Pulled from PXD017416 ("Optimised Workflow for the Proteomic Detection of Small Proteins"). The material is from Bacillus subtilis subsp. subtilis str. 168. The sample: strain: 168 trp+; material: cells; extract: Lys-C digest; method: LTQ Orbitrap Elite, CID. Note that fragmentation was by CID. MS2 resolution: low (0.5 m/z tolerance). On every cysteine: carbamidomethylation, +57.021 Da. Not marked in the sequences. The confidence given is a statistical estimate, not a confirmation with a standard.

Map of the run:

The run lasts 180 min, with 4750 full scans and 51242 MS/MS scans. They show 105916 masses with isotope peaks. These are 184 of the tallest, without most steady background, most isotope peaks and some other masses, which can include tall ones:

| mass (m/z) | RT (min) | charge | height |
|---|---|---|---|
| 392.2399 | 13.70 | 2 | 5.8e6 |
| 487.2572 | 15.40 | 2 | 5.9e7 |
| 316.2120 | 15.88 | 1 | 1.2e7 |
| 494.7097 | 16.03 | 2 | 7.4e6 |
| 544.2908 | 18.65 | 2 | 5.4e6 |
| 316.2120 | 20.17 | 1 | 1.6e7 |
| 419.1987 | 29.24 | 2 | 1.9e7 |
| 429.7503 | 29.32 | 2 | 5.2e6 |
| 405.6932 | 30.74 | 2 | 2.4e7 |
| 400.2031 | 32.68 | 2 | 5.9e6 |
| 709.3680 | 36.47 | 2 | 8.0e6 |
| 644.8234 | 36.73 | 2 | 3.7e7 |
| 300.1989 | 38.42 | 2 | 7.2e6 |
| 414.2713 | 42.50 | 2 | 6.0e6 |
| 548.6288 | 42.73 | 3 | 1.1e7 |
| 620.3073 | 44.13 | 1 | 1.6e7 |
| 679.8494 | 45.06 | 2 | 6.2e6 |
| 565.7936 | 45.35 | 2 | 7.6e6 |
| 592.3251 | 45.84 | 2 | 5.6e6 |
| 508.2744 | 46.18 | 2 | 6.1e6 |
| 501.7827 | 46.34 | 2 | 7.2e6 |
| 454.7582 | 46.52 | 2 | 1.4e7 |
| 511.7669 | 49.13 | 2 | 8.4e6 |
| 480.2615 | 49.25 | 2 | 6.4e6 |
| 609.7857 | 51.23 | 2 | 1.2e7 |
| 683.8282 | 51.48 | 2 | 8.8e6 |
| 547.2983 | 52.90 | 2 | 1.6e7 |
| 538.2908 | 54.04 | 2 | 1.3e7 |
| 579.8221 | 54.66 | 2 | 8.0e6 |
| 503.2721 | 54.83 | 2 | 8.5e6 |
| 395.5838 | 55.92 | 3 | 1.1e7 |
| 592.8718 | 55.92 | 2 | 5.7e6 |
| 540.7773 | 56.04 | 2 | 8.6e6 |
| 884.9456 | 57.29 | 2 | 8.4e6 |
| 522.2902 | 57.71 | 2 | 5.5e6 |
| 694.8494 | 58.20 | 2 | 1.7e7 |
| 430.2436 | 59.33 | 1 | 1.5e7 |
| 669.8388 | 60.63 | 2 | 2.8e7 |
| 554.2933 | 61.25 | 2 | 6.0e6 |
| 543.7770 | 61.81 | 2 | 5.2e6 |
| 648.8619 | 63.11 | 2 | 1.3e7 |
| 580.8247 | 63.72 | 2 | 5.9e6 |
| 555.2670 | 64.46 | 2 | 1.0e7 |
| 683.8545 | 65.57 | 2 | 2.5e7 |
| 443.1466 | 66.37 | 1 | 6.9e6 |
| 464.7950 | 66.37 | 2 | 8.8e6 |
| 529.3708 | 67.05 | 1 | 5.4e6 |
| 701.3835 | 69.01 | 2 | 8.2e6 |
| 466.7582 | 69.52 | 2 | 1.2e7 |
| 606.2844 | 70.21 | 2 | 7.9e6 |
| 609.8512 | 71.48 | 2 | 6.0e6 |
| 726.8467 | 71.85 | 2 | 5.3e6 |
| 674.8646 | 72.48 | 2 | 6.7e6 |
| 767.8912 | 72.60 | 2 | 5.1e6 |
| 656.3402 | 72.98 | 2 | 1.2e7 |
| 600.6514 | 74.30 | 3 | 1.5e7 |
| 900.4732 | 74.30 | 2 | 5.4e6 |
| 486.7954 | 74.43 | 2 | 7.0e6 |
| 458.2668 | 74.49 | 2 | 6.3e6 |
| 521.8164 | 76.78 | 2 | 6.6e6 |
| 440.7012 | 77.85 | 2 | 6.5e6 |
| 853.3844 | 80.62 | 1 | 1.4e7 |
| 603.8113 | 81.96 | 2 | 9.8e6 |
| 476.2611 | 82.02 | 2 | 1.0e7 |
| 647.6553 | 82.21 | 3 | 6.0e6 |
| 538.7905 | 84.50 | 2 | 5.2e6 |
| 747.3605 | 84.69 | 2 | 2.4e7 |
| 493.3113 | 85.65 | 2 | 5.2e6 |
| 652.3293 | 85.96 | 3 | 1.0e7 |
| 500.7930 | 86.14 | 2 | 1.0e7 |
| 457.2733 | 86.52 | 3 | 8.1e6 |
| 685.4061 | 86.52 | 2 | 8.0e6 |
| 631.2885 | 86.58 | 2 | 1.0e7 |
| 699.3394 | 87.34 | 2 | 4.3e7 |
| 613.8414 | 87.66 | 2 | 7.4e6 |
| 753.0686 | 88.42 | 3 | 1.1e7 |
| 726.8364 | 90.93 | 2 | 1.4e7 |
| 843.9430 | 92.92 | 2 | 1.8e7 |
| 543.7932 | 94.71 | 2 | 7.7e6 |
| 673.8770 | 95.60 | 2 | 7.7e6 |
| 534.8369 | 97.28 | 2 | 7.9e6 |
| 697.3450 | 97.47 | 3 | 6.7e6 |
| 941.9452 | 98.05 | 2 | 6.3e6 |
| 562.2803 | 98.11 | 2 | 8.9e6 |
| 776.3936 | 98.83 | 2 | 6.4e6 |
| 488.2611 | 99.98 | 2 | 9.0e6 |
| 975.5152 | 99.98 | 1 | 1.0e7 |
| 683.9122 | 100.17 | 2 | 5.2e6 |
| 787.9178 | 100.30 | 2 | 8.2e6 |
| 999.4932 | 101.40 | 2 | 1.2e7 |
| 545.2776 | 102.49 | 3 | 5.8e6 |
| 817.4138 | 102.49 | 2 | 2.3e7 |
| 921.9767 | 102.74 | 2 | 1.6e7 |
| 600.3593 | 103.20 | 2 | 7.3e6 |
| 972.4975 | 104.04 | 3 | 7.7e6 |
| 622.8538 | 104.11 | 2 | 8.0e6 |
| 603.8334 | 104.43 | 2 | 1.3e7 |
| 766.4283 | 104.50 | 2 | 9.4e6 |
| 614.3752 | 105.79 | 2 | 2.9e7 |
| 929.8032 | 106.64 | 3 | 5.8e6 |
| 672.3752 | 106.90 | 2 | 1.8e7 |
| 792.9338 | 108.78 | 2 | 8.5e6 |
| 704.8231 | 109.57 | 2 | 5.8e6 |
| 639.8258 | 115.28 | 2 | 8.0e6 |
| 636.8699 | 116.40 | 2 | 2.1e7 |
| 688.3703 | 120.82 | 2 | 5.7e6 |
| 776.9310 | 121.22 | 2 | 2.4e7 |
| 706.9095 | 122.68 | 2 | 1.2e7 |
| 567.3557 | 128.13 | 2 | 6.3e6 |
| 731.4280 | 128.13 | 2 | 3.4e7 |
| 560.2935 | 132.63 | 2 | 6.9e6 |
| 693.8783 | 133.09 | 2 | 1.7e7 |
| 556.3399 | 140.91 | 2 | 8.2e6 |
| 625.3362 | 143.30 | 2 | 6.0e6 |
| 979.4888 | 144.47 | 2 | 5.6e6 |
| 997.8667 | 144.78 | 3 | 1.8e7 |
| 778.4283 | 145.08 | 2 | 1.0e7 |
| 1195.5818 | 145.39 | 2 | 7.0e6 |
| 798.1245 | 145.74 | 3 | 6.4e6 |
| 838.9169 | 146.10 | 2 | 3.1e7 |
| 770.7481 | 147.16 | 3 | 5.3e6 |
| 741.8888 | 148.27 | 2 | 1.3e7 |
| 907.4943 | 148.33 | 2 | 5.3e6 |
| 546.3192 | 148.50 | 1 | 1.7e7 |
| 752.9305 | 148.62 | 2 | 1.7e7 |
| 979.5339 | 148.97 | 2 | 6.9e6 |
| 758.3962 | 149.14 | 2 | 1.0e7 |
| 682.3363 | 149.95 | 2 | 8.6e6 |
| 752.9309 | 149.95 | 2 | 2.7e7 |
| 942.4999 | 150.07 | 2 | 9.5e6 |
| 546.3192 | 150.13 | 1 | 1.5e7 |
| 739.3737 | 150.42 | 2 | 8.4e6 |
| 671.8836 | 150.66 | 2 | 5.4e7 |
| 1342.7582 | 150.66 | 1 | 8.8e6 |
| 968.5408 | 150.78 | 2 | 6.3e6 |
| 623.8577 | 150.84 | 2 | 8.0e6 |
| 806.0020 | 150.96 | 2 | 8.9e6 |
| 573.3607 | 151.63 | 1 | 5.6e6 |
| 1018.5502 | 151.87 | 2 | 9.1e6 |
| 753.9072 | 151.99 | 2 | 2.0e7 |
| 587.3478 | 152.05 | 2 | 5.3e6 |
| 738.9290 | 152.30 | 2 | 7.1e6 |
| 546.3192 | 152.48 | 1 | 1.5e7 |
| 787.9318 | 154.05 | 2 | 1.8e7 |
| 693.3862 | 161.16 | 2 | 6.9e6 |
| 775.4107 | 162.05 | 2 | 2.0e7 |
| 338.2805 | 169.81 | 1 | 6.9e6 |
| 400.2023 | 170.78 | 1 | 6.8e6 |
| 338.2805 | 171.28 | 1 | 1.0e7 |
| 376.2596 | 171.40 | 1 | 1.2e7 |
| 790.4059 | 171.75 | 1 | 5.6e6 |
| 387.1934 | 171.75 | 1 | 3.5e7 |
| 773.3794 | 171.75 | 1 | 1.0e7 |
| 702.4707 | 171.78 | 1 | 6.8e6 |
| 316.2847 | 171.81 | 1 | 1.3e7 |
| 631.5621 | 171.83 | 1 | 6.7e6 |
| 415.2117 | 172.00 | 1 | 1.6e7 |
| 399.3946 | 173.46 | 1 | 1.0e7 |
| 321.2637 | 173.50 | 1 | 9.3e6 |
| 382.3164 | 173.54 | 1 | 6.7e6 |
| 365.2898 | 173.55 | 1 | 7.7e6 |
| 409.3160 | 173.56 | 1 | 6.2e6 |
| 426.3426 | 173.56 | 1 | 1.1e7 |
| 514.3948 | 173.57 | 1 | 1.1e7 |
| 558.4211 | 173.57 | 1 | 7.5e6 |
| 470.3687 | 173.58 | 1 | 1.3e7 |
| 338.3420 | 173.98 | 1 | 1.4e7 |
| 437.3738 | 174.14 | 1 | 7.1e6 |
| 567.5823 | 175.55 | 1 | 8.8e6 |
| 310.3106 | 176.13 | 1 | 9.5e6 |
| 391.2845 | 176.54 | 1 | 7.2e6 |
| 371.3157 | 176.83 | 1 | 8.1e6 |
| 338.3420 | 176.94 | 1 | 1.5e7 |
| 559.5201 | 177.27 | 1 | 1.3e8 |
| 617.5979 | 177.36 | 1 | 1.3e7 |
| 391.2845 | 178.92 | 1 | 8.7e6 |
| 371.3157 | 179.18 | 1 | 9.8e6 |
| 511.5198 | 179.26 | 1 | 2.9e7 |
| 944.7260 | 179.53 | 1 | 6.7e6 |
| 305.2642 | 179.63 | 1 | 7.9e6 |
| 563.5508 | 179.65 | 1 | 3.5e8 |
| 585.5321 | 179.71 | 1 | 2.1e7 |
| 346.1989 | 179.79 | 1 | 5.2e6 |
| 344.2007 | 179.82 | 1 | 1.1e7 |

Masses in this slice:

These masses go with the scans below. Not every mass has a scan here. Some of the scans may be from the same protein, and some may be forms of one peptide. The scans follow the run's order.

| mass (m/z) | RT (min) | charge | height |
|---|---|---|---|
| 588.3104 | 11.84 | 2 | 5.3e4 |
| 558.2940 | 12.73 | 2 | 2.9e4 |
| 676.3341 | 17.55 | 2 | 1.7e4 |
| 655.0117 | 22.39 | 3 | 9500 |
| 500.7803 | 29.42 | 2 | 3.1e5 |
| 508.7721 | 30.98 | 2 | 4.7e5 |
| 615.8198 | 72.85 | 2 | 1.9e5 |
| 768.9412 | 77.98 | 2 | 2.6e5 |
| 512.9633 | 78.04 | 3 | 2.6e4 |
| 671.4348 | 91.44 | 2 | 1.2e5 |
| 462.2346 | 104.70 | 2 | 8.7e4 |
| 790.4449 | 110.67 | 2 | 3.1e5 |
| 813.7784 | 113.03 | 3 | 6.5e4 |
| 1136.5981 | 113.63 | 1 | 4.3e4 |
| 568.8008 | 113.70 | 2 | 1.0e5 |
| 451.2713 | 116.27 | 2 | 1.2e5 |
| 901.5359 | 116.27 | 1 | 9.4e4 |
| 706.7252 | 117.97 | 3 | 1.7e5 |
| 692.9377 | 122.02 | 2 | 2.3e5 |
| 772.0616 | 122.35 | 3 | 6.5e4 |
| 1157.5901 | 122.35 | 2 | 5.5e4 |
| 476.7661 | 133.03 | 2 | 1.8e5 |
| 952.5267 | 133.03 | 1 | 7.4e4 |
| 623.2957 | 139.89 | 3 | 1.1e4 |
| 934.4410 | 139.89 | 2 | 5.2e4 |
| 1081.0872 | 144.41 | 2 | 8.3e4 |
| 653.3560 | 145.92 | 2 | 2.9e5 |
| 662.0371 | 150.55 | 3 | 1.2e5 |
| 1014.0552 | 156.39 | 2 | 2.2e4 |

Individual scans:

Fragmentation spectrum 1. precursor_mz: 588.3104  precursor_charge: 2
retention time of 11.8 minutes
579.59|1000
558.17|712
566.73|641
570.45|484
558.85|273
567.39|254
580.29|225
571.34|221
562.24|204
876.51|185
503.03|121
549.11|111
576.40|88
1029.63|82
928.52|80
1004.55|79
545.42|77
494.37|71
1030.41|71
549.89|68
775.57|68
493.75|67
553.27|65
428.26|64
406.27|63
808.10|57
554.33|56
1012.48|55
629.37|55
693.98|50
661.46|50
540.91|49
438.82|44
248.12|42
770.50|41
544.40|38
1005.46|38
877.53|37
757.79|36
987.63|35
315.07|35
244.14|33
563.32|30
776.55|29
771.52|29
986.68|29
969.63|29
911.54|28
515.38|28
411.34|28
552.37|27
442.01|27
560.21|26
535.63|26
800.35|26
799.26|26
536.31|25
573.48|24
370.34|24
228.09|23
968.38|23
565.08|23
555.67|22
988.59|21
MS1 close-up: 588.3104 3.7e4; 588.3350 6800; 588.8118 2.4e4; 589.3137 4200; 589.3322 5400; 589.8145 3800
Call: [Carbamyl]-QQTNVRSATK (prob. 0.90)
Source protein: Large ribosomal subunit assembly factor BipA (bipA, O07631)
Annotated peaks: [(248.12, "y2+"), (406.27, "y4+"), (438.82, "y8++"), (503.03, "y9++"), (544.40, "y5-H2O+"), (545.42, "y5-NH3+"), (562.24, "y5+"), (563.32, "y5+ isotope"), (579.59, "precursor-H2O++"), (580.29, "precursor-NH3++"), (661.46, "y6+"), (770.50, "b6+"), (775.57, "y7+"), (776.55, "y7+ isotope"), (876.51, "y8+"), (877.53, "y8+ isotope"), (911.54, "b8-NH3+"), (928.52, "b8+"), (987.63, "y9-NH3+"), (988.59, "y9-NH3+ isotope"), (1004.55, "y9+"), (1005.46, "y9+ isotope"), (1012.48, "b9-NH3+"), (1029.63, "b9+")]

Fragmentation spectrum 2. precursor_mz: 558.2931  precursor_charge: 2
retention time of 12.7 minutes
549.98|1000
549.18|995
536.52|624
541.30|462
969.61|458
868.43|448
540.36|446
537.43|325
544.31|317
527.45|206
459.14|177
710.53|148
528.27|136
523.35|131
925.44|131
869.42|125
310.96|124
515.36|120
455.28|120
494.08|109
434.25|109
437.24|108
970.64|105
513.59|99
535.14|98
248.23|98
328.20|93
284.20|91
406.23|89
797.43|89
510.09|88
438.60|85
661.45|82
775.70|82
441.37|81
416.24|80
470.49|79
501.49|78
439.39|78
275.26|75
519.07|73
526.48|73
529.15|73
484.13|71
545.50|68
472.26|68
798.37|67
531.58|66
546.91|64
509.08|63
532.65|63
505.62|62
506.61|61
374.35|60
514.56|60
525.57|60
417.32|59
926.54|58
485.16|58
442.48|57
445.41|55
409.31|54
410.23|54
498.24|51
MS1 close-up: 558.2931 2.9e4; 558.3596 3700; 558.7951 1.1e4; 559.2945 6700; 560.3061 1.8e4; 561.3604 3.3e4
Against scan 1, the neutral mass is about 60.03 Da lighter. Shared peaks include that scan's y2+, y4+, y6+ and y7+. Moved by the same mass: that scan's b6+ to 710.53, b8+ to 868.43, b9+ to 969.61.
Call: [Gln->pyro-Glu]-QQTNVRSATK (prob. 0.95)
Source protein: Large ribosomal subunit assembly factor BipA (bipA, O07631)
Annotated peaks: [(248.23, "y2+"), (406.23, "y4+"), (437.24, "b4-H2O+"), (455.28, "b4+"), (549.18, "precursor-H2O++"), (661.45, "y6+"), (710.53, "b6+"), (775.70, "y7+"), (797.43, "b7+"), (868.43, "b8+"), (869.42, "b8+ isotope"), (969.61, "b9+"), (970.64, "b9+ isotope")]

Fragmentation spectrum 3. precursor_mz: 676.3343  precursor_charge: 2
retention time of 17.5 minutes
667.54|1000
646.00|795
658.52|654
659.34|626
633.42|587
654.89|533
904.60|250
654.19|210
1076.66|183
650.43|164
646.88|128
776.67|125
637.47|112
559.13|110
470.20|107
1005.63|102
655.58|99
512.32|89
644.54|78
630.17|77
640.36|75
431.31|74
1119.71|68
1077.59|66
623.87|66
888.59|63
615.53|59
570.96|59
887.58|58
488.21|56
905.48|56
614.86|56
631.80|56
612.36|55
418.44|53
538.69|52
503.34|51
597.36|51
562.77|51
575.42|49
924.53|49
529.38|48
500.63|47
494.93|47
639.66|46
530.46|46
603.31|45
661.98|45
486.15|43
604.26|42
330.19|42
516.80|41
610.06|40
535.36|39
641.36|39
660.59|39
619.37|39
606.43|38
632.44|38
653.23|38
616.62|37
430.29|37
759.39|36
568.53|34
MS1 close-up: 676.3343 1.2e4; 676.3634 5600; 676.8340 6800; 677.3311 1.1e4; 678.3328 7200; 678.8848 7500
Call: QFATGANSEQK[Carbamyl]K (prob. 0.40) or QFATGANSEQKK[Carbamyl] (prob. 0.05) or other (prob. 0.55)
Source protein: 5-methyltetrahydropteroyltriglutamate--homocysteine methyltransferase (metE, P80877), if the peptide is right
Annotated peaks, taking the likeliest candidate: [(330.19, "b3-NH3+"), (430.29, "b4-H2O+"), (431.31, "b4-NH3+"), (488.21, "b5-NH3+"), (575.42, "y4+"), (644.54, "y5-H2O+"), (667.54, "precursor-H2O++"), (776.67, "y6+"), (887.58, "y8-NH3+"), (888.59, "b9-H2O+"), (904.60, "y8+"), (905.48, "y8+ isotope"), (1005.63, "y9+"), (1076.66, "y10+"), (1077.59, "y10+ isotope")]

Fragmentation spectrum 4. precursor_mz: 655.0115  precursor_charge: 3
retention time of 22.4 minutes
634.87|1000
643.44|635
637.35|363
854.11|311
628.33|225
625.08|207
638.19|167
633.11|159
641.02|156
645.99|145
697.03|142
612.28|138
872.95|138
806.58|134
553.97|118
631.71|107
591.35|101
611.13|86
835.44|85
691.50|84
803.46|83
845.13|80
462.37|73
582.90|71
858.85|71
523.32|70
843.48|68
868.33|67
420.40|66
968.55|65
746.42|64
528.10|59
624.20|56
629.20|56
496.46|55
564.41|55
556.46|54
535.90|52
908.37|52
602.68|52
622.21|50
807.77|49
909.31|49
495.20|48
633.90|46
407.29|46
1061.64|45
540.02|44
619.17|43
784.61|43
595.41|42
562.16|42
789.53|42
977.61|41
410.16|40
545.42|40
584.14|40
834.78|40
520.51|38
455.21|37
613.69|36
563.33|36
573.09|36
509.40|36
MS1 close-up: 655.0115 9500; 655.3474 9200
Call: QQTNVRSATK[Carbamyl]DQTTTIK (prob. 0.90)
Source protein: Large ribosomal subunit assembly factor BipA (bipA, O07631)
Annotated peaks: [(462.37, "y4+"), (540.02, "y9++"), (545.42, "y5-H2O+"), (691.50, "y6+"), (697.03, "y12++"), (803.46, "y14++"), (806.58, "y7+"), (807.77, "y7+ isotope"), (854.11, "y15++"), (977.61, "y8+")]

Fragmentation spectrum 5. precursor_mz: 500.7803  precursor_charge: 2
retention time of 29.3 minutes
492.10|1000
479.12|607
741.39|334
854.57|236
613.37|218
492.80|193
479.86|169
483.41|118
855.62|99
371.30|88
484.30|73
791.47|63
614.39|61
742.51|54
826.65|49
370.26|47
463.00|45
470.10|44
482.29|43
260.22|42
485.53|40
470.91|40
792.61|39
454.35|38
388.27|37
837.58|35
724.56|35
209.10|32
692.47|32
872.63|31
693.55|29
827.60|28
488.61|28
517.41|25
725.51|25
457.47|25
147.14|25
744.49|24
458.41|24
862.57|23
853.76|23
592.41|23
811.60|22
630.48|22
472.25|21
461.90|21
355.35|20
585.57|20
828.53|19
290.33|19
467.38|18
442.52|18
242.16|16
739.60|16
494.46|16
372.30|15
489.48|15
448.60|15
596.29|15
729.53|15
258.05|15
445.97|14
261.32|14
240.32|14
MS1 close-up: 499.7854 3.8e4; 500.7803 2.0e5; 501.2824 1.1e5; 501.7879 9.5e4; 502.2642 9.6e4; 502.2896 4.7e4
Call: [Carbamyl]-GRNLEQLK (prob. 0.80) or other (prob. 0.20)
Source protein: 5-methyltetrahydropteroyltriglutamate--homocysteine methyltransferase (metE, P80877), if the peptide is right
Annotated peaks: [(147.14, "y1+"), (260.22, "y2+"), (370.26, "y3-H2O+"), (371.30, "b3+ or y3-NH3+"), (388.27, "y3+"), (484.30, "b4+"), (492.10, "precursor-H2O++"), (517.41, "y4+"), (613.37, "b5+"), (614.39, "b5+ isotope"), (630.48, "y5+"), (741.39, "b6+"), (742.51, "b6+ isotope"), (744.49, "y6+"), (854.57, "b7+"), (855.62, "b7+ isotope")]

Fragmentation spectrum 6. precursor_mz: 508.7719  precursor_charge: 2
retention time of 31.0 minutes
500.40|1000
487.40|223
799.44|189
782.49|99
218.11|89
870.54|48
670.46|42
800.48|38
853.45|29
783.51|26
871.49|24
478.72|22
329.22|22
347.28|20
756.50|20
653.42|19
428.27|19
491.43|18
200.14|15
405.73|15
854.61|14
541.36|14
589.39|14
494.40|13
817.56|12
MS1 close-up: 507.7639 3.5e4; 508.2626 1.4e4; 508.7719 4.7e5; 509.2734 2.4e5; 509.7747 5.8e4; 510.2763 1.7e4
Call: [Carbamyl]-RVEIEEAK (prob. 0.90)
Source protein: Large ribosomal subunit assembly factor BipA (bipA, O07631)
Annotated peaks: [(218.11, "y2+"), (329.22, "y3-H2O+"), (347.28, "y3+"), (428.27, "b3+"), (541.36, "b4+"), (653.42, "b5-NH3+"), (670.46, "b5+"), (782.49, "b6-NH3+"), (783.51, "b6-NH3+ isotope"), (799.44, "b6+"), (853.45, "b7-NH3+"), (854.61, "b7-NH3+ isotope"), (870.54, "b7+"), (871.49, "b7+ isotope")]

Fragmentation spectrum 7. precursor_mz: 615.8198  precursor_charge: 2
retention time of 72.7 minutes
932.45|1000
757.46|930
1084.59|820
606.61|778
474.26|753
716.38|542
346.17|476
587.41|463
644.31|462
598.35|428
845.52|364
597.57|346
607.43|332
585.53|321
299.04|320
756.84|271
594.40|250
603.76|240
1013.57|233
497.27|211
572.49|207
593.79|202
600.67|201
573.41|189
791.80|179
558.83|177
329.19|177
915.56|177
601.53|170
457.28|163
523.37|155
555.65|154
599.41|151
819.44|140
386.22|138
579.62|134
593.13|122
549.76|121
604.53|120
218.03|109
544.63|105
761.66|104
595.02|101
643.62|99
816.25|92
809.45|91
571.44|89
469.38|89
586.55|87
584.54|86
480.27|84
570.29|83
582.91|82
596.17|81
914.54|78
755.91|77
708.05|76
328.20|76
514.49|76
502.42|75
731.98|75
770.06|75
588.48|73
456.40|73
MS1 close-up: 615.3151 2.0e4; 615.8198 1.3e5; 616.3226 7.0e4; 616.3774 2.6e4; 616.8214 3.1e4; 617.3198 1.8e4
Call: [Carbamyl]-AAISEEIQQAK (prob. 0.90)
Source protein: 5-methyltetrahydropteroyltriglutamate--homocysteine methyltransferase (metE, P80877)
Annotated peaks: [(218.03, "y2+"), (328.20, "y3-H2O+"), (329.19, "y3-NH3+"), (346.17, "y3+"), (386.22, "b4+"), (456.40, "y4-H2O+"), (457.28, "y4-NH3+"), (474.26, "y4+"), (497.27, "b5-H2O+"), (514.49, "y9-H2O++"), (523.37, "y9++"), (558.83, "y10++"), (587.41, "y5+"), (588.48, "y5+ isotope"), (606.61, "precursor-H2O++"), (644.31, "b6+"), (716.38, "y6+"), (757.46, "b7+"), (845.52, "y7+"), (914.54, "y8-H2O+"), (932.45, "y8+"), (1013.57, "b9+"), (1084.59, "b10+")]

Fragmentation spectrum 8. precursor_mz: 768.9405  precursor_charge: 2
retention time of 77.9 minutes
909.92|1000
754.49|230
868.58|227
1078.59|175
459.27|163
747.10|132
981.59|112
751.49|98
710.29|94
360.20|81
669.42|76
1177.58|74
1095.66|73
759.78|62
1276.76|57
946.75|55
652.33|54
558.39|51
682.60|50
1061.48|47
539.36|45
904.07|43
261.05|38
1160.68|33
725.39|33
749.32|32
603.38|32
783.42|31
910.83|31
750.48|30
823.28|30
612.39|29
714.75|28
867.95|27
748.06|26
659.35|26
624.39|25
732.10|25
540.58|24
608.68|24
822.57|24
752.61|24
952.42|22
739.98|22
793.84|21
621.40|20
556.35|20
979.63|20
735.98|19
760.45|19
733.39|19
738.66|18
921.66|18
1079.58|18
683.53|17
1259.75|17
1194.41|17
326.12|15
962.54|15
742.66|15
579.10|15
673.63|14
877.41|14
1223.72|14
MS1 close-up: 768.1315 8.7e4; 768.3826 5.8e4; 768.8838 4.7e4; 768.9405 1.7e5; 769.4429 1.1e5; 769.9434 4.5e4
Call: ALEQNLNPVVVVNK (prob. 0.99)
Source protein: Large ribosomal subunit assembly factor BipA (bipA, O07631)
Annotated peaks: [(261.05, "y2+"), (360.20, "y3+"), (459.27, "y4+"), (556.35, "b5+"), (558.39, "y5+"), (612.39, "y11++"), (652.33, "b6-NH3+"), (669.42, "b6+"), (754.49, "y7+"), (783.42, "b7+"), (868.58, "y8+"), (962.54, "b9-NH3+"), (979.63, "b9+"), (981.59, "y9+"), (1061.48, "b10-NH3+"), (1078.59, "b10+"), (1079.58, "b10+ isotope"), (1095.66, "y10+"), (1160.68, "b11-NH3+"), (1177.58, "b11+"), (1259.75, "b12-NH3+"), (1276.76, "b12+")]

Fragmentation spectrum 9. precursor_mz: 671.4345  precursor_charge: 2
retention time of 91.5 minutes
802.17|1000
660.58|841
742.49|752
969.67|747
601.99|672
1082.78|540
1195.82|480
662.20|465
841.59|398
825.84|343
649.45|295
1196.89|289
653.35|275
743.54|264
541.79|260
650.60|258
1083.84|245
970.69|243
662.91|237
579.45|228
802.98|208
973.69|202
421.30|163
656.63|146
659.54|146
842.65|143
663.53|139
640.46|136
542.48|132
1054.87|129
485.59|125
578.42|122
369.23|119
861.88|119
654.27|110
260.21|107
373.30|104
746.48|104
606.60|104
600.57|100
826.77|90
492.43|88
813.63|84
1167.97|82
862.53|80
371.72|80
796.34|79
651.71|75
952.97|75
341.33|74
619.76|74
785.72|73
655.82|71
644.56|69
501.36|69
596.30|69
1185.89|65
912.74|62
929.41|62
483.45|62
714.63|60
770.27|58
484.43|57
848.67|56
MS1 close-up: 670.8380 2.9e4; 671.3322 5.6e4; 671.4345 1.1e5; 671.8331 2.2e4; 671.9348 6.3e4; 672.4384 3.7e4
Call: RLVPLYVQLLK (prob. 0.99)
Source protein: 5-methyltetrahydropteroyltriglutamate--homocysteine methyltransferase (metE, P80877)
Annotated peaks: [(260.21, "y2+"), (341.33, "a3+"), (369.23, "b3+"), (373.30, "y3+"), (421.30, "b7++"), (483.45, "y4-H2O+"), (485.59, "b8++"), (501.36, "y4+"), (579.45, "b5+"), (600.57, "y5+"), (662.20, "precursor-H2O++"), (742.49, "b6+"), (743.54, "b6+ isotope"), (746.48, "y6-NH3+"), (813.63, "a7+"), (841.59, "b7+"), (842.65, "b7+ isotope"), (969.67, "b8+"), (970.69, "b8+ isotope"), (973.69, "y8+"), (1082.78, "b9+"), (1083.84, "b9+ isotope"), (1185.89, "y10+"), (1195.82, "b10+"), (1196.89, "b10+ isotope")]

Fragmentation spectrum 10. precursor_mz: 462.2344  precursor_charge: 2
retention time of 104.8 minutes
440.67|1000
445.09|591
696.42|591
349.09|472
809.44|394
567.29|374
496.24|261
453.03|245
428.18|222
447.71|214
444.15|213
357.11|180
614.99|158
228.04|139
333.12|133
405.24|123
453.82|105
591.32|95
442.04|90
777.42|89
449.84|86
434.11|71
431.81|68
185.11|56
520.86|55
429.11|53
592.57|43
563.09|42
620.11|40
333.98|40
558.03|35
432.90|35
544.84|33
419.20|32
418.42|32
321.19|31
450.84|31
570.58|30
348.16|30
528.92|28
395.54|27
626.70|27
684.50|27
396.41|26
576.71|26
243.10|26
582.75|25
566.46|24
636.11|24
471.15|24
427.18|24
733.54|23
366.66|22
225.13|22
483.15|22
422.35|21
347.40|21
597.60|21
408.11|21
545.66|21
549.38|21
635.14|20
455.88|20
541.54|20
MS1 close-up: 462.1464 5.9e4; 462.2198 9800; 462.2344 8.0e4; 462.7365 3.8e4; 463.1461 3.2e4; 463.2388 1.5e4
Call: [Carbamyl]-ALEAYWK (prob. 0.85) or other (prob. 0.15)
Source protein: 5-methyltetrahydropteroyltriglutamate--homocysteine methyltransferase (metE, P80877)
Annotated peaks: [(228.04, "b2+"), (333.12, "y2+"), (349.09, "y5++"), (357.11, "b3+"), (405.24, "y6++"), (428.18, "b4+"), (429.11, "b4+ isotope"), (453.03, "precursor-H2O++"), (496.24, "y3+"), (567.29, "y4+"), (591.32, "b5+"), (696.42, "y5+"), (777.42, "b6+"), (809.44, "y6+")]

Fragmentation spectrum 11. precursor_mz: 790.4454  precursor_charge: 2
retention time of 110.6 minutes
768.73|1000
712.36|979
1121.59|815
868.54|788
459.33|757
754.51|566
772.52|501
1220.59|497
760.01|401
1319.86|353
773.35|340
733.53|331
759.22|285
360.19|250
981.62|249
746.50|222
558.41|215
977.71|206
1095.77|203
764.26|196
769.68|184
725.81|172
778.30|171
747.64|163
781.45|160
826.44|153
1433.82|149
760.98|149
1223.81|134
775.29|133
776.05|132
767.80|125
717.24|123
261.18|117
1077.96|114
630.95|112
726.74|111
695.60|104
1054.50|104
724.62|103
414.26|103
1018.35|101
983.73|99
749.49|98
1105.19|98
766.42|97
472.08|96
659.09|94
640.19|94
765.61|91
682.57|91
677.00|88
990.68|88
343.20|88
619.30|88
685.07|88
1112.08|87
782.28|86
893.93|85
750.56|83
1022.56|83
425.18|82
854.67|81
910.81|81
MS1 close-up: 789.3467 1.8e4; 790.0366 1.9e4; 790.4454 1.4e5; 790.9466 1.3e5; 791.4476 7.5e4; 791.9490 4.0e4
Against scan 8, this peptide measures about 43.01 Da heavier. The peaks in common include that scan's y2+, y3+, y4+, y5+, y7+, y8+, y9+ and y10+. Shifted by that mass: scan 8's b6+ to 712.36, b7+ to 826.44, b9+ to 1022.56, b10+ to 1121.59, b11+ to 1220.59.
Call: [Carbamyl]-ALEQNLNPVVVVNK (prob. 0.90)
Source protein: Large ribosomal subunit assembly factor BipA (bipA, O07631)
Annotated peaks: [(261.18, "y2+"), (343.20, "y3-NH3+"), (360.19, "y3+"), (459.33, "y4+"), (558.41, "y5+"), (677.00, "y12++"), (712.36, "b6+"), (733.53, "y13++"), (754.51, "y7+"), (781.45, "precursor-H2O++"), (826.44, "b7+"), (868.54, "y8+"), (981.62, "y9+"), (1022.56, "b9+"), (1095.77, "y10+"), (1121.59, "b10+"), (1220.59, "b11+"), (1223.81, "y11+"), (1319.86, "b12+"), (1433.82, "b13+")]

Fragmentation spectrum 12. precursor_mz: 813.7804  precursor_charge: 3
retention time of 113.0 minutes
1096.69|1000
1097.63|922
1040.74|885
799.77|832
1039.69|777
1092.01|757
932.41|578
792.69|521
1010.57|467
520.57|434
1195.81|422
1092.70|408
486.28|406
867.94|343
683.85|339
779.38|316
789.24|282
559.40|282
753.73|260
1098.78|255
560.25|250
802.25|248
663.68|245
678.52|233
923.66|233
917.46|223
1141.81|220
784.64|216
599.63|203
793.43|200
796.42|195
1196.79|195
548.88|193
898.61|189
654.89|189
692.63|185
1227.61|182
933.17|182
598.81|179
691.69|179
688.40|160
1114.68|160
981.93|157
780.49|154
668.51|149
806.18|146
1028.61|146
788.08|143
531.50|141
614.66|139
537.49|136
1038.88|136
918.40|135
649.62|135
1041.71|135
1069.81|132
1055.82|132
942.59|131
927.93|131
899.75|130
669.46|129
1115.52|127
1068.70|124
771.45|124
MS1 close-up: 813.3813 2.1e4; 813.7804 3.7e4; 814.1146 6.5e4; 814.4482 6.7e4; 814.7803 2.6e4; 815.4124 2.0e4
Call: QEYGVETKPVIVGPYTFVTLAK (prob. 0.99)
Source protein: 5-methyltetrahydropteroyltriglutamate--homocysteine methyltransferase (metE, P80877)
Annotated peaks: [(520.57, "y9++"), (531.50, "y5+"), (548.88, "y10++"), (654.89, "y12++ or y18+++"), (678.52, "y6+"), (688.40, "b6-H2O+"), (867.94, "y16++"), (932.41, "y17++"), (942.59, "y8+"), (981.93, "y18++"), (1010.57, "y19++"), (1039.69, "y9+"), (1092.01, "y20++"), (1096.69, "y10+"), (1195.81, "y11+"), (1196.79, "y11+ isotope")]

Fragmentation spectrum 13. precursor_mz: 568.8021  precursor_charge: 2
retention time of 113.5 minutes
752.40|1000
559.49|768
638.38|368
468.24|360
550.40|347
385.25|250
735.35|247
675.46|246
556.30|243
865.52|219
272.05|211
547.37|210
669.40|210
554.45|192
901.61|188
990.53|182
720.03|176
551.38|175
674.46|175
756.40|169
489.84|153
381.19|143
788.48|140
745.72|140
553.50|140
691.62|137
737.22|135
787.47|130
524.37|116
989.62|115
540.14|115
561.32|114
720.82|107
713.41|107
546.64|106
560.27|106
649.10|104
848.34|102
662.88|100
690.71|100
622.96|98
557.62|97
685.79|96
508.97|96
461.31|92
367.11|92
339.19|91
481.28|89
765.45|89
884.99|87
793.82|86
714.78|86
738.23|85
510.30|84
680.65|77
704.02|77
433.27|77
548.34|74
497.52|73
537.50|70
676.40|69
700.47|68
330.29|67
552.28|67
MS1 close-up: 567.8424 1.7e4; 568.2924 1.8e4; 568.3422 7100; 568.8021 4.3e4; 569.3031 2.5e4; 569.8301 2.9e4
Call: [Carbamyl]-DLLNGLSYAK (prob. 0.85) or other (prob. 0.15)
Source protein: 5-methyltetrahydropteroyltriglutamate--homocysteine methyltransferase (metE, P80877)
Annotated peaks: [(272.05, "b2+"), (381.19, "y3+"), (385.25, "b3+"), (433.27, "y8++"), (468.24, "y4+"), (481.28, "b4-H2O+"), (489.84, "y9++"), (556.30, "b5+"), (559.49, "precursor-H2O++"), (638.38, "y6+"), (669.40, "b6+"), (735.35, "y7-NH3+"), (752.40, "y7+"), (756.40, "b7+"), (865.52, "y8+"), (990.53, "b9+")]

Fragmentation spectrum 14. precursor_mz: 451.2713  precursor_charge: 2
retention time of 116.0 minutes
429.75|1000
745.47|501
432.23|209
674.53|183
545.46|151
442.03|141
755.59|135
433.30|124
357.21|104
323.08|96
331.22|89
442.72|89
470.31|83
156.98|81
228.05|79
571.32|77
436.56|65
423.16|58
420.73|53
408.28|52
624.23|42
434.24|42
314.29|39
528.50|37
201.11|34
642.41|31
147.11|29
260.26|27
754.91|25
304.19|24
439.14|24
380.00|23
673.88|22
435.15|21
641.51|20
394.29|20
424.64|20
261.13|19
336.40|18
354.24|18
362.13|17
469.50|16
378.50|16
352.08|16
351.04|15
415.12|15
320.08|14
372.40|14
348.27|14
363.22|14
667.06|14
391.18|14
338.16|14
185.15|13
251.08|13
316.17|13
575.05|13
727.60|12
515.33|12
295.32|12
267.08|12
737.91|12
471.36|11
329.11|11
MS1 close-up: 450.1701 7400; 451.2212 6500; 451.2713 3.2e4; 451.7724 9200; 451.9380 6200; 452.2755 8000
Call: [Carbamyl]-LAELTALK (prob. 0.85) or other (prob. 0.15)
Source protein: 5-methyltetrahydropteroyltriglutamate--homocysteine methyltransferase (metE, P80877)
Annotated peaks: [(147.11, "y1+"), (156.98, "b1+"), (228.05, "b2+"), (260.26, "y2+"), (314.29, "y3-NH3+"), (331.22, "y3+"), (357.21, "b3+"), (432.23, "y4+"), (470.31, "b4+"), (471.36, "b4+ isotope"), (528.50, "y5-NH3+"), (545.46, "y5+"), (571.32, "b5+"), (624.23, "b6-H2O+"), (642.41, "b6+"), (674.53, "y6+"), (745.47, "y7+"), (755.59, "b7+")]

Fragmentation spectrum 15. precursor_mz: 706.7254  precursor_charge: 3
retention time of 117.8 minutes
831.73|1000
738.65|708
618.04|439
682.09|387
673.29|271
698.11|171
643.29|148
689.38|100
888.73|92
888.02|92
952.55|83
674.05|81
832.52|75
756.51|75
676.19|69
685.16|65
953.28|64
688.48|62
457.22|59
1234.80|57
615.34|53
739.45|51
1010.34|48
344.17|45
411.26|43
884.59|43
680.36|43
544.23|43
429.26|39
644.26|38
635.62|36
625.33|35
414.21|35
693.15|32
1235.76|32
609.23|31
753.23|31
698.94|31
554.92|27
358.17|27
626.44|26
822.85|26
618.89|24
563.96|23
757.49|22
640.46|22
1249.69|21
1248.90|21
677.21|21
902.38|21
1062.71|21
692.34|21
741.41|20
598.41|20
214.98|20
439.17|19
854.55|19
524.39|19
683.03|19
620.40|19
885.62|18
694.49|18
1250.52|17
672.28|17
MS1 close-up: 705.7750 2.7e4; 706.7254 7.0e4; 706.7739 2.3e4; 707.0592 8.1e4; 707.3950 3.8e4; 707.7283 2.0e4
Call: VDELWIQPSSSLLHVPVAK (prob. 0.99)
Source protein: 5-methyltetrahydropteroyltriglutamate--homocysteine methyltransferase (metE, P80877)
Annotated peaks: [(344.17, "b3+"), (414.21, "y4+"), (429.26, "a4+"), (457.22, "b4+"), (615.34, "a5+"), (618.04, "y12++"), (625.33, "b5-H2O+"), (643.29, "b5+"), (644.26, "b5+ isotope"), (673.29, "y13-H2O++ or y13-NH3++"), (682.09, "y13++"), (738.65, "y14++"), (756.51, "b6+"), (757.49, "b6+ isotope"), (831.73, "y15++"), (884.59, "b7+"), (885.62, "b7+ isotope"), (888.02, "y16++"), (952.55, "y17++"), (1234.80, "y12+"), (1235.76, "y12+ isotope")]

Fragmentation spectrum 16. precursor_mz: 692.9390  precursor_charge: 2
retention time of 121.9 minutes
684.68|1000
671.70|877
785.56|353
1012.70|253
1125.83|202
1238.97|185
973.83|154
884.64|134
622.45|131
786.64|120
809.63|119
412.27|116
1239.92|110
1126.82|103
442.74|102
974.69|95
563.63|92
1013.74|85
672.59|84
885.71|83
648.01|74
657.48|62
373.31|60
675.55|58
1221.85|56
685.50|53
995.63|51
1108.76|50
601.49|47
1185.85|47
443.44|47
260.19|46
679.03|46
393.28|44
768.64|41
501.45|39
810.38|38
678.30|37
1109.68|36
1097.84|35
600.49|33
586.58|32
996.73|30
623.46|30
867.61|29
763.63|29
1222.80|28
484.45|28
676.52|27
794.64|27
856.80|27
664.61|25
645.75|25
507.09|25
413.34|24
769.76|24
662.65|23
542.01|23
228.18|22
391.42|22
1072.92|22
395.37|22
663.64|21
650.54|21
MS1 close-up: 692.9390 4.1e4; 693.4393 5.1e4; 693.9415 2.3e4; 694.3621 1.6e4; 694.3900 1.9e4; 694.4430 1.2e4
Against scan 9, this peptide measures about 43.01 Da heavier. The peaks in common include scan 9's y2+, y3+, y4+, y5+, y8+ and y10+. Shifted by that mass: that scan's b3+ to 412.27, b5+ to 622.45, b6+ to 785.56, b7+ to 884.64, b8+ to 1012.70.
Call: [Carbamyl]-RLVPLYVQLLK (prob. 0.85) or other (prob. 0.15)
Source protein: 5-methyltetrahydropteroyltriglutamate--homocysteine methyltransferase (metE, P80877)
Annotated peaks: [(260.19, "y2+"), (373.31, "y3+"), (395.37, "b3-NH3+"), (412.27, "b3+"), (413.34, "b3+ isotope"), (484.45, "y4-NH3+"), (501.45, "y4+"), (563.63, "b9++"), (600.49, "y5+"), (622.45, "b5+"), (623.46, "b5+ isotope"), (763.63, "y6+"), (768.64, "b6-NH3+"), (769.76, "b6-NH3+ isotope"), (785.56, "b6+"), (786.64, "b6+ isotope"), (867.61, "b7-NH3+"), (884.64, "b7+"), (885.71, "b7+ isotope"), (973.83, "y8+"), (974.69, "y8+ isotope"), (995.63, "b8-NH3+"), (996.73, "b8-NH3+ isotope"), (1012.70, "b8+"), (1013.74, "b8+ isotope"), (1072.92, "y9+"), (1108.76, "b9-NH3+"), (1109.68, "b9-NH3+ isotope"), (1125.83, "b9+"), (1126.82, "b9+ isotope"), (1185.85, "y10+"), (1221.85, "b10-NH3+"), (1222.80, "b10-NH3+ isotope"), (1238.97, "b10+"), (1239.92, "b10+ isotope")]

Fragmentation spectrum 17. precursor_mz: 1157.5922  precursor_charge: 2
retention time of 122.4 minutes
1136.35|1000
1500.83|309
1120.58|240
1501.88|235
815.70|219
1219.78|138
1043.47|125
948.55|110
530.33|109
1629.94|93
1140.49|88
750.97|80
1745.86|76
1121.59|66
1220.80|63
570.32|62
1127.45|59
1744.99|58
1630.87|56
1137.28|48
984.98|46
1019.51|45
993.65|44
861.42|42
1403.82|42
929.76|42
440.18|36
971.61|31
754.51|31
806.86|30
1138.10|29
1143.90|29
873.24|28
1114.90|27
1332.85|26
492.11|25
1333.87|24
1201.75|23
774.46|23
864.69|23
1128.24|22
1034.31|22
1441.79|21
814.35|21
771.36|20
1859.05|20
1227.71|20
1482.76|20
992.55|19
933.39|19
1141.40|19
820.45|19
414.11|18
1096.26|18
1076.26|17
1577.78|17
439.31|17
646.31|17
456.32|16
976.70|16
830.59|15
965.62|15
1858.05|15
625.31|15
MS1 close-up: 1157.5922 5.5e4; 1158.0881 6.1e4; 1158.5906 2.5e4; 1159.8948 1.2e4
Call: [Carbamyl]-WVQIDEPALVTASSEDVRGAK (prob. 0.85) or other (prob. 0.15)
Source protein: 5-methyltetrahydropteroyltriglutamate--homocysteine methyltransferase (metE, P80877)
Annotated peaks: [(440.18, "b3-NH3+"), (530.33, "y5+"), (570.32, "b4+"), (750.97, "y15++"), (774.46, "y7+"), (814.35, "b6+"), (815.70, "y16++"), (861.42, "y8+"), (948.55, "y9+"), (993.65, "y19++"), (1019.51, "y10+"), (1043.47, "y20++"), (1120.58, "y11+"), (1121.59, "y11+ isotope"), (1201.75, "y12-H2O+"), (1219.78, "y12+"), (1220.80, "y12+ isotope"), (1332.85, "y13+"), (1333.87, "y13+ isotope"), (1403.82, "y14+"), (1500.83, "y15+"), (1501.88, "y15+ isotope"), (1629.94, "y16+"), (1630.87, "y16+ isotope"), (1744.99, "y17+"), (1745.86, "y17+ isotope")]

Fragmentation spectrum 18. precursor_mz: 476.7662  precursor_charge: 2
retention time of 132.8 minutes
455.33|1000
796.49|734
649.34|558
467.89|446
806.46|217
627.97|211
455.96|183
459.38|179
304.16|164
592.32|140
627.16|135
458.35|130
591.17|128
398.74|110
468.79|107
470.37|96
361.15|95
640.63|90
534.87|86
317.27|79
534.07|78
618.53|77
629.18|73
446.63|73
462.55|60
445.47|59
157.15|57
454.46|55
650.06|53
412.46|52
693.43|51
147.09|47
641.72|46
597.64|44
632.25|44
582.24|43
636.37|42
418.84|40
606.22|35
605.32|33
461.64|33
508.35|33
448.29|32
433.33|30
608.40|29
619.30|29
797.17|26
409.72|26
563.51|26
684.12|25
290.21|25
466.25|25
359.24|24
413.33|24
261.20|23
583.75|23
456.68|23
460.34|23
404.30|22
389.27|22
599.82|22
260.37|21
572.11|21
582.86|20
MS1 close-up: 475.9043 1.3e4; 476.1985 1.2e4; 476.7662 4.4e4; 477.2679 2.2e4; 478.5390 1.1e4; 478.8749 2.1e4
Call: [Carbamyl]-IFGFQGLK (prob. 0.85) or other (prob. 0.15)
Source protein: Large ribosomal subunit assembly factor BipA (bipA, O07631)
Annotated peaks: [(147.09, "y1+"), (157.15, "b1+"), (304.16, "b2+"), (317.27, "y3+"), (361.15, "b3+"), (398.74, "y7++"), (467.89, "precursor-H2O++"), (508.35, "b4+"), (592.32, "y5+"), (636.37, "b5+"), (649.34, "y6+"), (693.43, "b6+"), (796.49, "y7+"), (806.46, "b7+")]

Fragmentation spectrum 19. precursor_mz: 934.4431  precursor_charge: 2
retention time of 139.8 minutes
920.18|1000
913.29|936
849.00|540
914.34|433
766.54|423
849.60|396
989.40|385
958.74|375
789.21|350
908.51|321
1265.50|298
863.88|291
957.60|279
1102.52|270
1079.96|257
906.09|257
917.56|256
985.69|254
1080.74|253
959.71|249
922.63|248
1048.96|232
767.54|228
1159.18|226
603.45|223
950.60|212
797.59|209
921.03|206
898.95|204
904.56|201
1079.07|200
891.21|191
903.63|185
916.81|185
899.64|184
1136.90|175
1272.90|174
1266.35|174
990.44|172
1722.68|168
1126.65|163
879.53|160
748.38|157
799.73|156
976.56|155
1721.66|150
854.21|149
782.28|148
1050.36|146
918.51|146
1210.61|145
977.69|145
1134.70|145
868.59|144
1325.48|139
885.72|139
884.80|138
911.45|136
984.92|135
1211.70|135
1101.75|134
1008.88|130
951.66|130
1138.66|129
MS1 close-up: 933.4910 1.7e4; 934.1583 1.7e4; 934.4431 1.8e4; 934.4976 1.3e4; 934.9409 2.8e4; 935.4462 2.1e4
Call: [Carbamyl]-QQDENMEALYETIIK (prob. 0.90)
Source protein: Large ribosomal subunit assembly factor BipA (bipA, O07631)
Annotated peaks: [(603.45, "y5+"), (766.54, "y6+"), (767.54, "y6+ isotope"), (789.21, "b6+"), (849.00, "y14++"), (879.53, "y7+"), (950.60, "y8+"), (951.66, "y8+ isotope"), (989.40, "b8+"), (990.44, "b8+ isotope"), (1102.52, "b9+"), (1210.61, "y10+"), (1211.70, "y10+ isotope"), (1265.50, "b10+"), (1266.35, "b10+ isotope")]

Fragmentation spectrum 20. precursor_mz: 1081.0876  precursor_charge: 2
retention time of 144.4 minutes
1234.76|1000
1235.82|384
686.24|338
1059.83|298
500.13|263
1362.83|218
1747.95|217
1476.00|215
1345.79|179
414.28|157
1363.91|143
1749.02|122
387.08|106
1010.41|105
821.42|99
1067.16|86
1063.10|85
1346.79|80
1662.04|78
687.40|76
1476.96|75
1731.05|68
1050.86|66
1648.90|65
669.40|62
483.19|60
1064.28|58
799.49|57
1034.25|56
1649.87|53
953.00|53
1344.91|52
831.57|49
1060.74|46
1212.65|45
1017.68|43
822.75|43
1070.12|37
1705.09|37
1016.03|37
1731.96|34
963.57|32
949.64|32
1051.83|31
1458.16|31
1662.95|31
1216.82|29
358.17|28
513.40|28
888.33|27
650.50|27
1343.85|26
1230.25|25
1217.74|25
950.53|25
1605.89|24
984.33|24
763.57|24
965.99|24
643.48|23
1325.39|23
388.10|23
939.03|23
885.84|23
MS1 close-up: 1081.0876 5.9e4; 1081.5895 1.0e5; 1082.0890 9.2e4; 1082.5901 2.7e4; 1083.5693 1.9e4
Against scan 15, this peptide measures about 43.01 Da heavier. Shared peaks include that scan's y4+, y12+ and y15++. Shifted by that mass: scan 15's b3+ to 387.08, b4+ to 500.13, b5+ to 686.24, b6+ to 799.49.
Call: [Carbamyl]-VDELWIQPSSSLLHVPVAK (prob. 0.90)
Source protein: 5-methyltetrahydropteroyltriglutamate--homocysteine methyltransferase (metE, P80877)
Annotated peaks: [(387.08, "b3+"), (388.10, "b3+ isotope"), (414.28, "y4+"), (500.13, "b4+"), (513.40, "y5+"), (650.50, "y6+"), (686.24, "b5+"), (687.40, "b5+ isotope"), (763.57, "y7+"), (799.49, "b6+"), (831.57, "y15++"), (963.57, "y9+"), (1010.41, "y18++"), (1050.86, "y10+"), (1051.83, "y10+ isotope"), (1216.82, "y12-H2O+"), (1234.76, "y12+"), (1235.82, "y12+ isotope"), (1344.91, "y13-H2O+"), (1345.79, "y13-NH3+"), (1346.79, "y13-NH3+ isotope"), (1362.83, "y13+"), (1363.91, "y13+ isotope"), (1476.00, "y14+"), (1476.96, "y14+ isotope"), (1648.90, "b14+"), (1649.87, "b14+ isotope"), (1662.04, "y15+"), (1662.95, "y15+ isotope"), (1731.05, "b15-NH3+"), (1731.96, "b15-NH3+ isotope"), (1747.95, "b15+"), (1749.02, "b15+ isotope")]

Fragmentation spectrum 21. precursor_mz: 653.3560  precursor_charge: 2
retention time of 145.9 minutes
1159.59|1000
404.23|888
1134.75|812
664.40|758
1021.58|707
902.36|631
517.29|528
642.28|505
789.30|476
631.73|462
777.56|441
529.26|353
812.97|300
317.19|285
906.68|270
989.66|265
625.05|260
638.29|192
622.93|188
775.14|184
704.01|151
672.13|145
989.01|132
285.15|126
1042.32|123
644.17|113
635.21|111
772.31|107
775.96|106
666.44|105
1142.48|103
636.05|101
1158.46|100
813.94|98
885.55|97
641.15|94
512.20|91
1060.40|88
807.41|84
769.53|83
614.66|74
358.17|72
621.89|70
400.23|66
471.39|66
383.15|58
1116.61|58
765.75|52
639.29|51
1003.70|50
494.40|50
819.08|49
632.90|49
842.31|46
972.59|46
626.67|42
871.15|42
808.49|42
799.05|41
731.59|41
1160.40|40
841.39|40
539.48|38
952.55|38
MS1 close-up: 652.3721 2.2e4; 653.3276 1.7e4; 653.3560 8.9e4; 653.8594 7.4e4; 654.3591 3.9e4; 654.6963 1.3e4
Call: [Carbamyl]-QIDELFLSAVK (prob. 0.90)
Source protein: 5-methyltetrahydropteroyltriglutamate--homocysteine methyltransferase (metE, P80877)
Annotated peaks: [(285.15, "b2+"), (317.19, "y3+"), (383.15, "b3-NH3+"), (400.23, "b3+"), (404.23, "y4+"), (512.20, "b4-NH3+"), (517.29, "y5+"), (529.26, "b4+"), (642.28, "b5+"), (644.17, "precursor-H2O++"), (664.40, "y6+"), (772.31, "b6-NH3+"), (777.56, "y7+"), (789.30, "b6+"), (902.36, "b7+"), (906.68, "y8+"), (972.59, "b8-NH3+"), (1021.58, "y9+"), (1060.40, "b9+"), (1116.61, "y10-H2O+"), (1134.75, "y10+"), (1142.48, "b10-NH3+"), (1159.59, "b10+"), (1160.40, "b10+ isotope")]

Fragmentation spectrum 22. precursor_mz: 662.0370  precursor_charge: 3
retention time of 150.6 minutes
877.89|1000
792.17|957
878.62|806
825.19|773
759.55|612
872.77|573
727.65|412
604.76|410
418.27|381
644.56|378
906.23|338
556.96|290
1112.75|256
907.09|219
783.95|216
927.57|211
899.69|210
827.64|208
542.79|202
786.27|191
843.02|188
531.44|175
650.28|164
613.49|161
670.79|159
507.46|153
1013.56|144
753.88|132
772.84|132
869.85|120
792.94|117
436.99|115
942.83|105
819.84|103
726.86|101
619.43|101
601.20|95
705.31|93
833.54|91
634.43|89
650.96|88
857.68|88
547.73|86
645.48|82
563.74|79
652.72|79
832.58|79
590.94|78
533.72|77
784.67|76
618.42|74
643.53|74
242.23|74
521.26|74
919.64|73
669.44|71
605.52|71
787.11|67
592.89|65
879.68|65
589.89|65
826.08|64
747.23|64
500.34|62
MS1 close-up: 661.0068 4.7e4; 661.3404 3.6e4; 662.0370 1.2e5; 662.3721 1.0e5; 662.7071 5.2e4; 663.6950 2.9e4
Call: ADLEERLDAVLDILSIAK (prob. 0.50) or ADLEERLDAVLDIISIAK (prob. 0.50)
Source protein: 5-methyltetrahydropteroyltriglutamate--homocysteine methyltransferase (metE, P80877)
Annotated peaks, taking the likeliest candidate: [(418.27, "y4+"), (436.99, "y8++"), (507.46, "b9++"), (531.44, "y5+"), (556.96, "b10++"), (613.49, "b11++"), (644.56, "y6+"), (645.48, "y6+ isotope"), (670.79, "b12++"), (727.65, "b13++"), (759.55, "y7+"), (783.95, "b14++"), (827.64, "b7+ or b15++"), (843.02, "y15++"), (872.77, "y8+"), (899.69, "y16++"), (919.64, "b17++"), (1013.56, "b9+"), (1112.75, "b10+")]

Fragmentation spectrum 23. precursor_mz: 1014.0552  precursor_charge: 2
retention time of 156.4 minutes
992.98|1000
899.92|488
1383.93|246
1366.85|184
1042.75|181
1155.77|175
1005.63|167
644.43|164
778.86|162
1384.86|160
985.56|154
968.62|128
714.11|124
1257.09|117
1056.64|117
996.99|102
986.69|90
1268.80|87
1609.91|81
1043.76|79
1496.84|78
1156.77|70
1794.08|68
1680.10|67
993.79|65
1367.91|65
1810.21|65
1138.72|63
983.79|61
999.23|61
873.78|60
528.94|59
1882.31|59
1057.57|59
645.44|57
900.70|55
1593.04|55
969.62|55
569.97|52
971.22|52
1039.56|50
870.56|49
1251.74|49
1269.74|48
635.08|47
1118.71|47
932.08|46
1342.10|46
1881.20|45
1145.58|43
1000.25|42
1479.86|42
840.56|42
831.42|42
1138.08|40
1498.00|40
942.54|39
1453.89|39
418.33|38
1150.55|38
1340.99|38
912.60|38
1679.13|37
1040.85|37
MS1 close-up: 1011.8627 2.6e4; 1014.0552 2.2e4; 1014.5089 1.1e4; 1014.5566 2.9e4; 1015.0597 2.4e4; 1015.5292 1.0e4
Call: [Carbamyl]-ADLEERLDAVLDILSIAK (prob. 0.45) or [Carbamyl]-ADLEERLDAVLDIISIAK (prob. 0.45) or other (prob. 0.10)
Source protein: 5-methyltetrahydropteroyltriglutamate--homocysteine methyltransferase (metE, P80877)
Annotated peaks, taking the likeliest candidate: [(418.33, "y4+"), (644.43, "y6+"), (645.44, "y6+ isotope"), (714.11, "y13++"), (778.86, "y14++"), (870.56, "b7+"), (899.92, "y16++"), (968.62, "b8-NH3+"), (969.62, "b8-NH3+ isotope"), (985.56, "b8+"), (986.69, "b8+ isotope"), (1039.56, "b9-NH3+"), (1042.75, "y10+"), (1043.76, "y10+ isotope"), (1056.64, "b9+"), (1057.57, "b9+ isotope"), (1138.72, "b10-NH3+"), (1155.77, "b10+"), (1156.77, "b10+ isotope"), (1251.74, "b11-NH3+"), (1268.80, "b11+"), (1269.74, "b11+ isotope"), (1366.85, "b12-NH3+"), (1367.91, "b12-NH3+ isotope"), (1383.93, "b12+"), (1384.86, "b12+ isotope"), (1479.86, "b13-NH3+"), (1496.84, "b13+"), (1498.00, "b13+ isotope"), (1593.04, "b14-NH3+"), (1609.91, "b14+"), (1881.20, "b17+"), (1882.31, "b17+ isotope")]

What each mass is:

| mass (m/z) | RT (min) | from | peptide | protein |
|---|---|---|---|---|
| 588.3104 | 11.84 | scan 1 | [Carbamyl]-QQTNVRSATK | bipA |
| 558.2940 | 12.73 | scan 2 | [Gln->pyro-Glu]-QQTNVRSATK | bipA |
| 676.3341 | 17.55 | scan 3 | QFATGANSEQK[Carbamyl]K (only a guess) | metE, if the peptide is right |
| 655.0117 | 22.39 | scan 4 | QQTNVRSATK[Carbamyl]DQTTTIK | bipA |
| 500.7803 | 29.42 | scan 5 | [Carbamyl]-GRNLEQLK (uncertain) | metE, if the peptide is right |
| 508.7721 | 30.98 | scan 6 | [Carbamyl]-RVEIEEAK | bipA |
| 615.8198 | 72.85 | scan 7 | [Carbamyl]-AAISEEIQQAK | metE |
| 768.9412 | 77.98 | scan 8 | ALEQNLNPVVVVNK | bipA |
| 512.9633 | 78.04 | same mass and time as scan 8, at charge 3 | ALEQNLNPVVVVNK | bipA |
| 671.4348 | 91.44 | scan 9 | RLVPLYVQLLK | metE |
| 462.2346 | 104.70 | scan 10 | [Carbamyl]-ALEAYWK | metE |
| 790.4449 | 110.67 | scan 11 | [Carbamyl]-ALEQNLNPVVVVNK | bipA |
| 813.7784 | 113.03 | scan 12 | QEYGVETKPVIVGPYTFVTLAK | metE |
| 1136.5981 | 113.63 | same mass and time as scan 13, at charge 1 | [Carbamyl]-DLLNGLSYAK | metE |
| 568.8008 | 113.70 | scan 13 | [Carbamyl]-DLLNGLSYAK | metE |
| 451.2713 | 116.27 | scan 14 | [Carbamyl]-LAELTALK | metE |
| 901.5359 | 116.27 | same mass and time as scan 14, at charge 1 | [Carbamyl]-LAELTALK | metE |
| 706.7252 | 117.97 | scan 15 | VDELWIQPSSSLLHVPVAK | metE |
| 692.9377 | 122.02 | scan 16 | [Carbamyl]-RLVPLYVQLLK | metE |
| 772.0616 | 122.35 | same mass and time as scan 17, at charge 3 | [Carbamyl]-WVQIDEPALVTASSEDVRGAK | metE |
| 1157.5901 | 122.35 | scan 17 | [Carbamyl]-WVQIDEPALVTASSEDVRGAK | metE |
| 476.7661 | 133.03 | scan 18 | [Carbamyl]-IFGFQGLK | bipA |
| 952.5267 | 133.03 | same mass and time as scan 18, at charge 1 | [Carbamyl]-IFGFQGLK | bipA |
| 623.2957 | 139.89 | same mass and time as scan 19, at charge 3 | [Carbamyl]-QQDENMEALYETIIK | bipA |
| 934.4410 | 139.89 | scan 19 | [Carbamyl]-QQDENMEALYETIIK | bipA |
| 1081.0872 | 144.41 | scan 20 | [Carbamyl]-VDELWIQPSSSLLHVPVAK | metE |
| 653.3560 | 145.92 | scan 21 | [Carbamyl]-QIDELFLSAVK | metE |
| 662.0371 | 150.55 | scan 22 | ADLEERLDAVLDILSIAK (I or L uncertain) | metE |
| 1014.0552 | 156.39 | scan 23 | [Carbamyl]-ADLEERLDAVLDILSIAK (I or L uncertain) | metE |

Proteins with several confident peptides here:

- Scans 1, 2, 4, 6, 8, 11, 18 and 19: 6 peptides of Large ribosomal subunit assembly factor BipA (bipA, O07631). These scans cover residues 118-131, 180-194, 256-271 and 544-560 of its 612 residues.
- Scans 7, 9, 10, 12, 13, 14, 15, 16, 17, 20, 21, 22 and 23: 10 peptides of 5-methyltetrahydropteroyltriglutamate--homocysteine methyltransferase (metE, P80877). These scans cover residues 23-29, 40-50, 147-168, 181-191, 200-220, 297-333, 342-351, 354-361 and 369-379 of its 762 residues. Scans 3 and 5 may belong here too.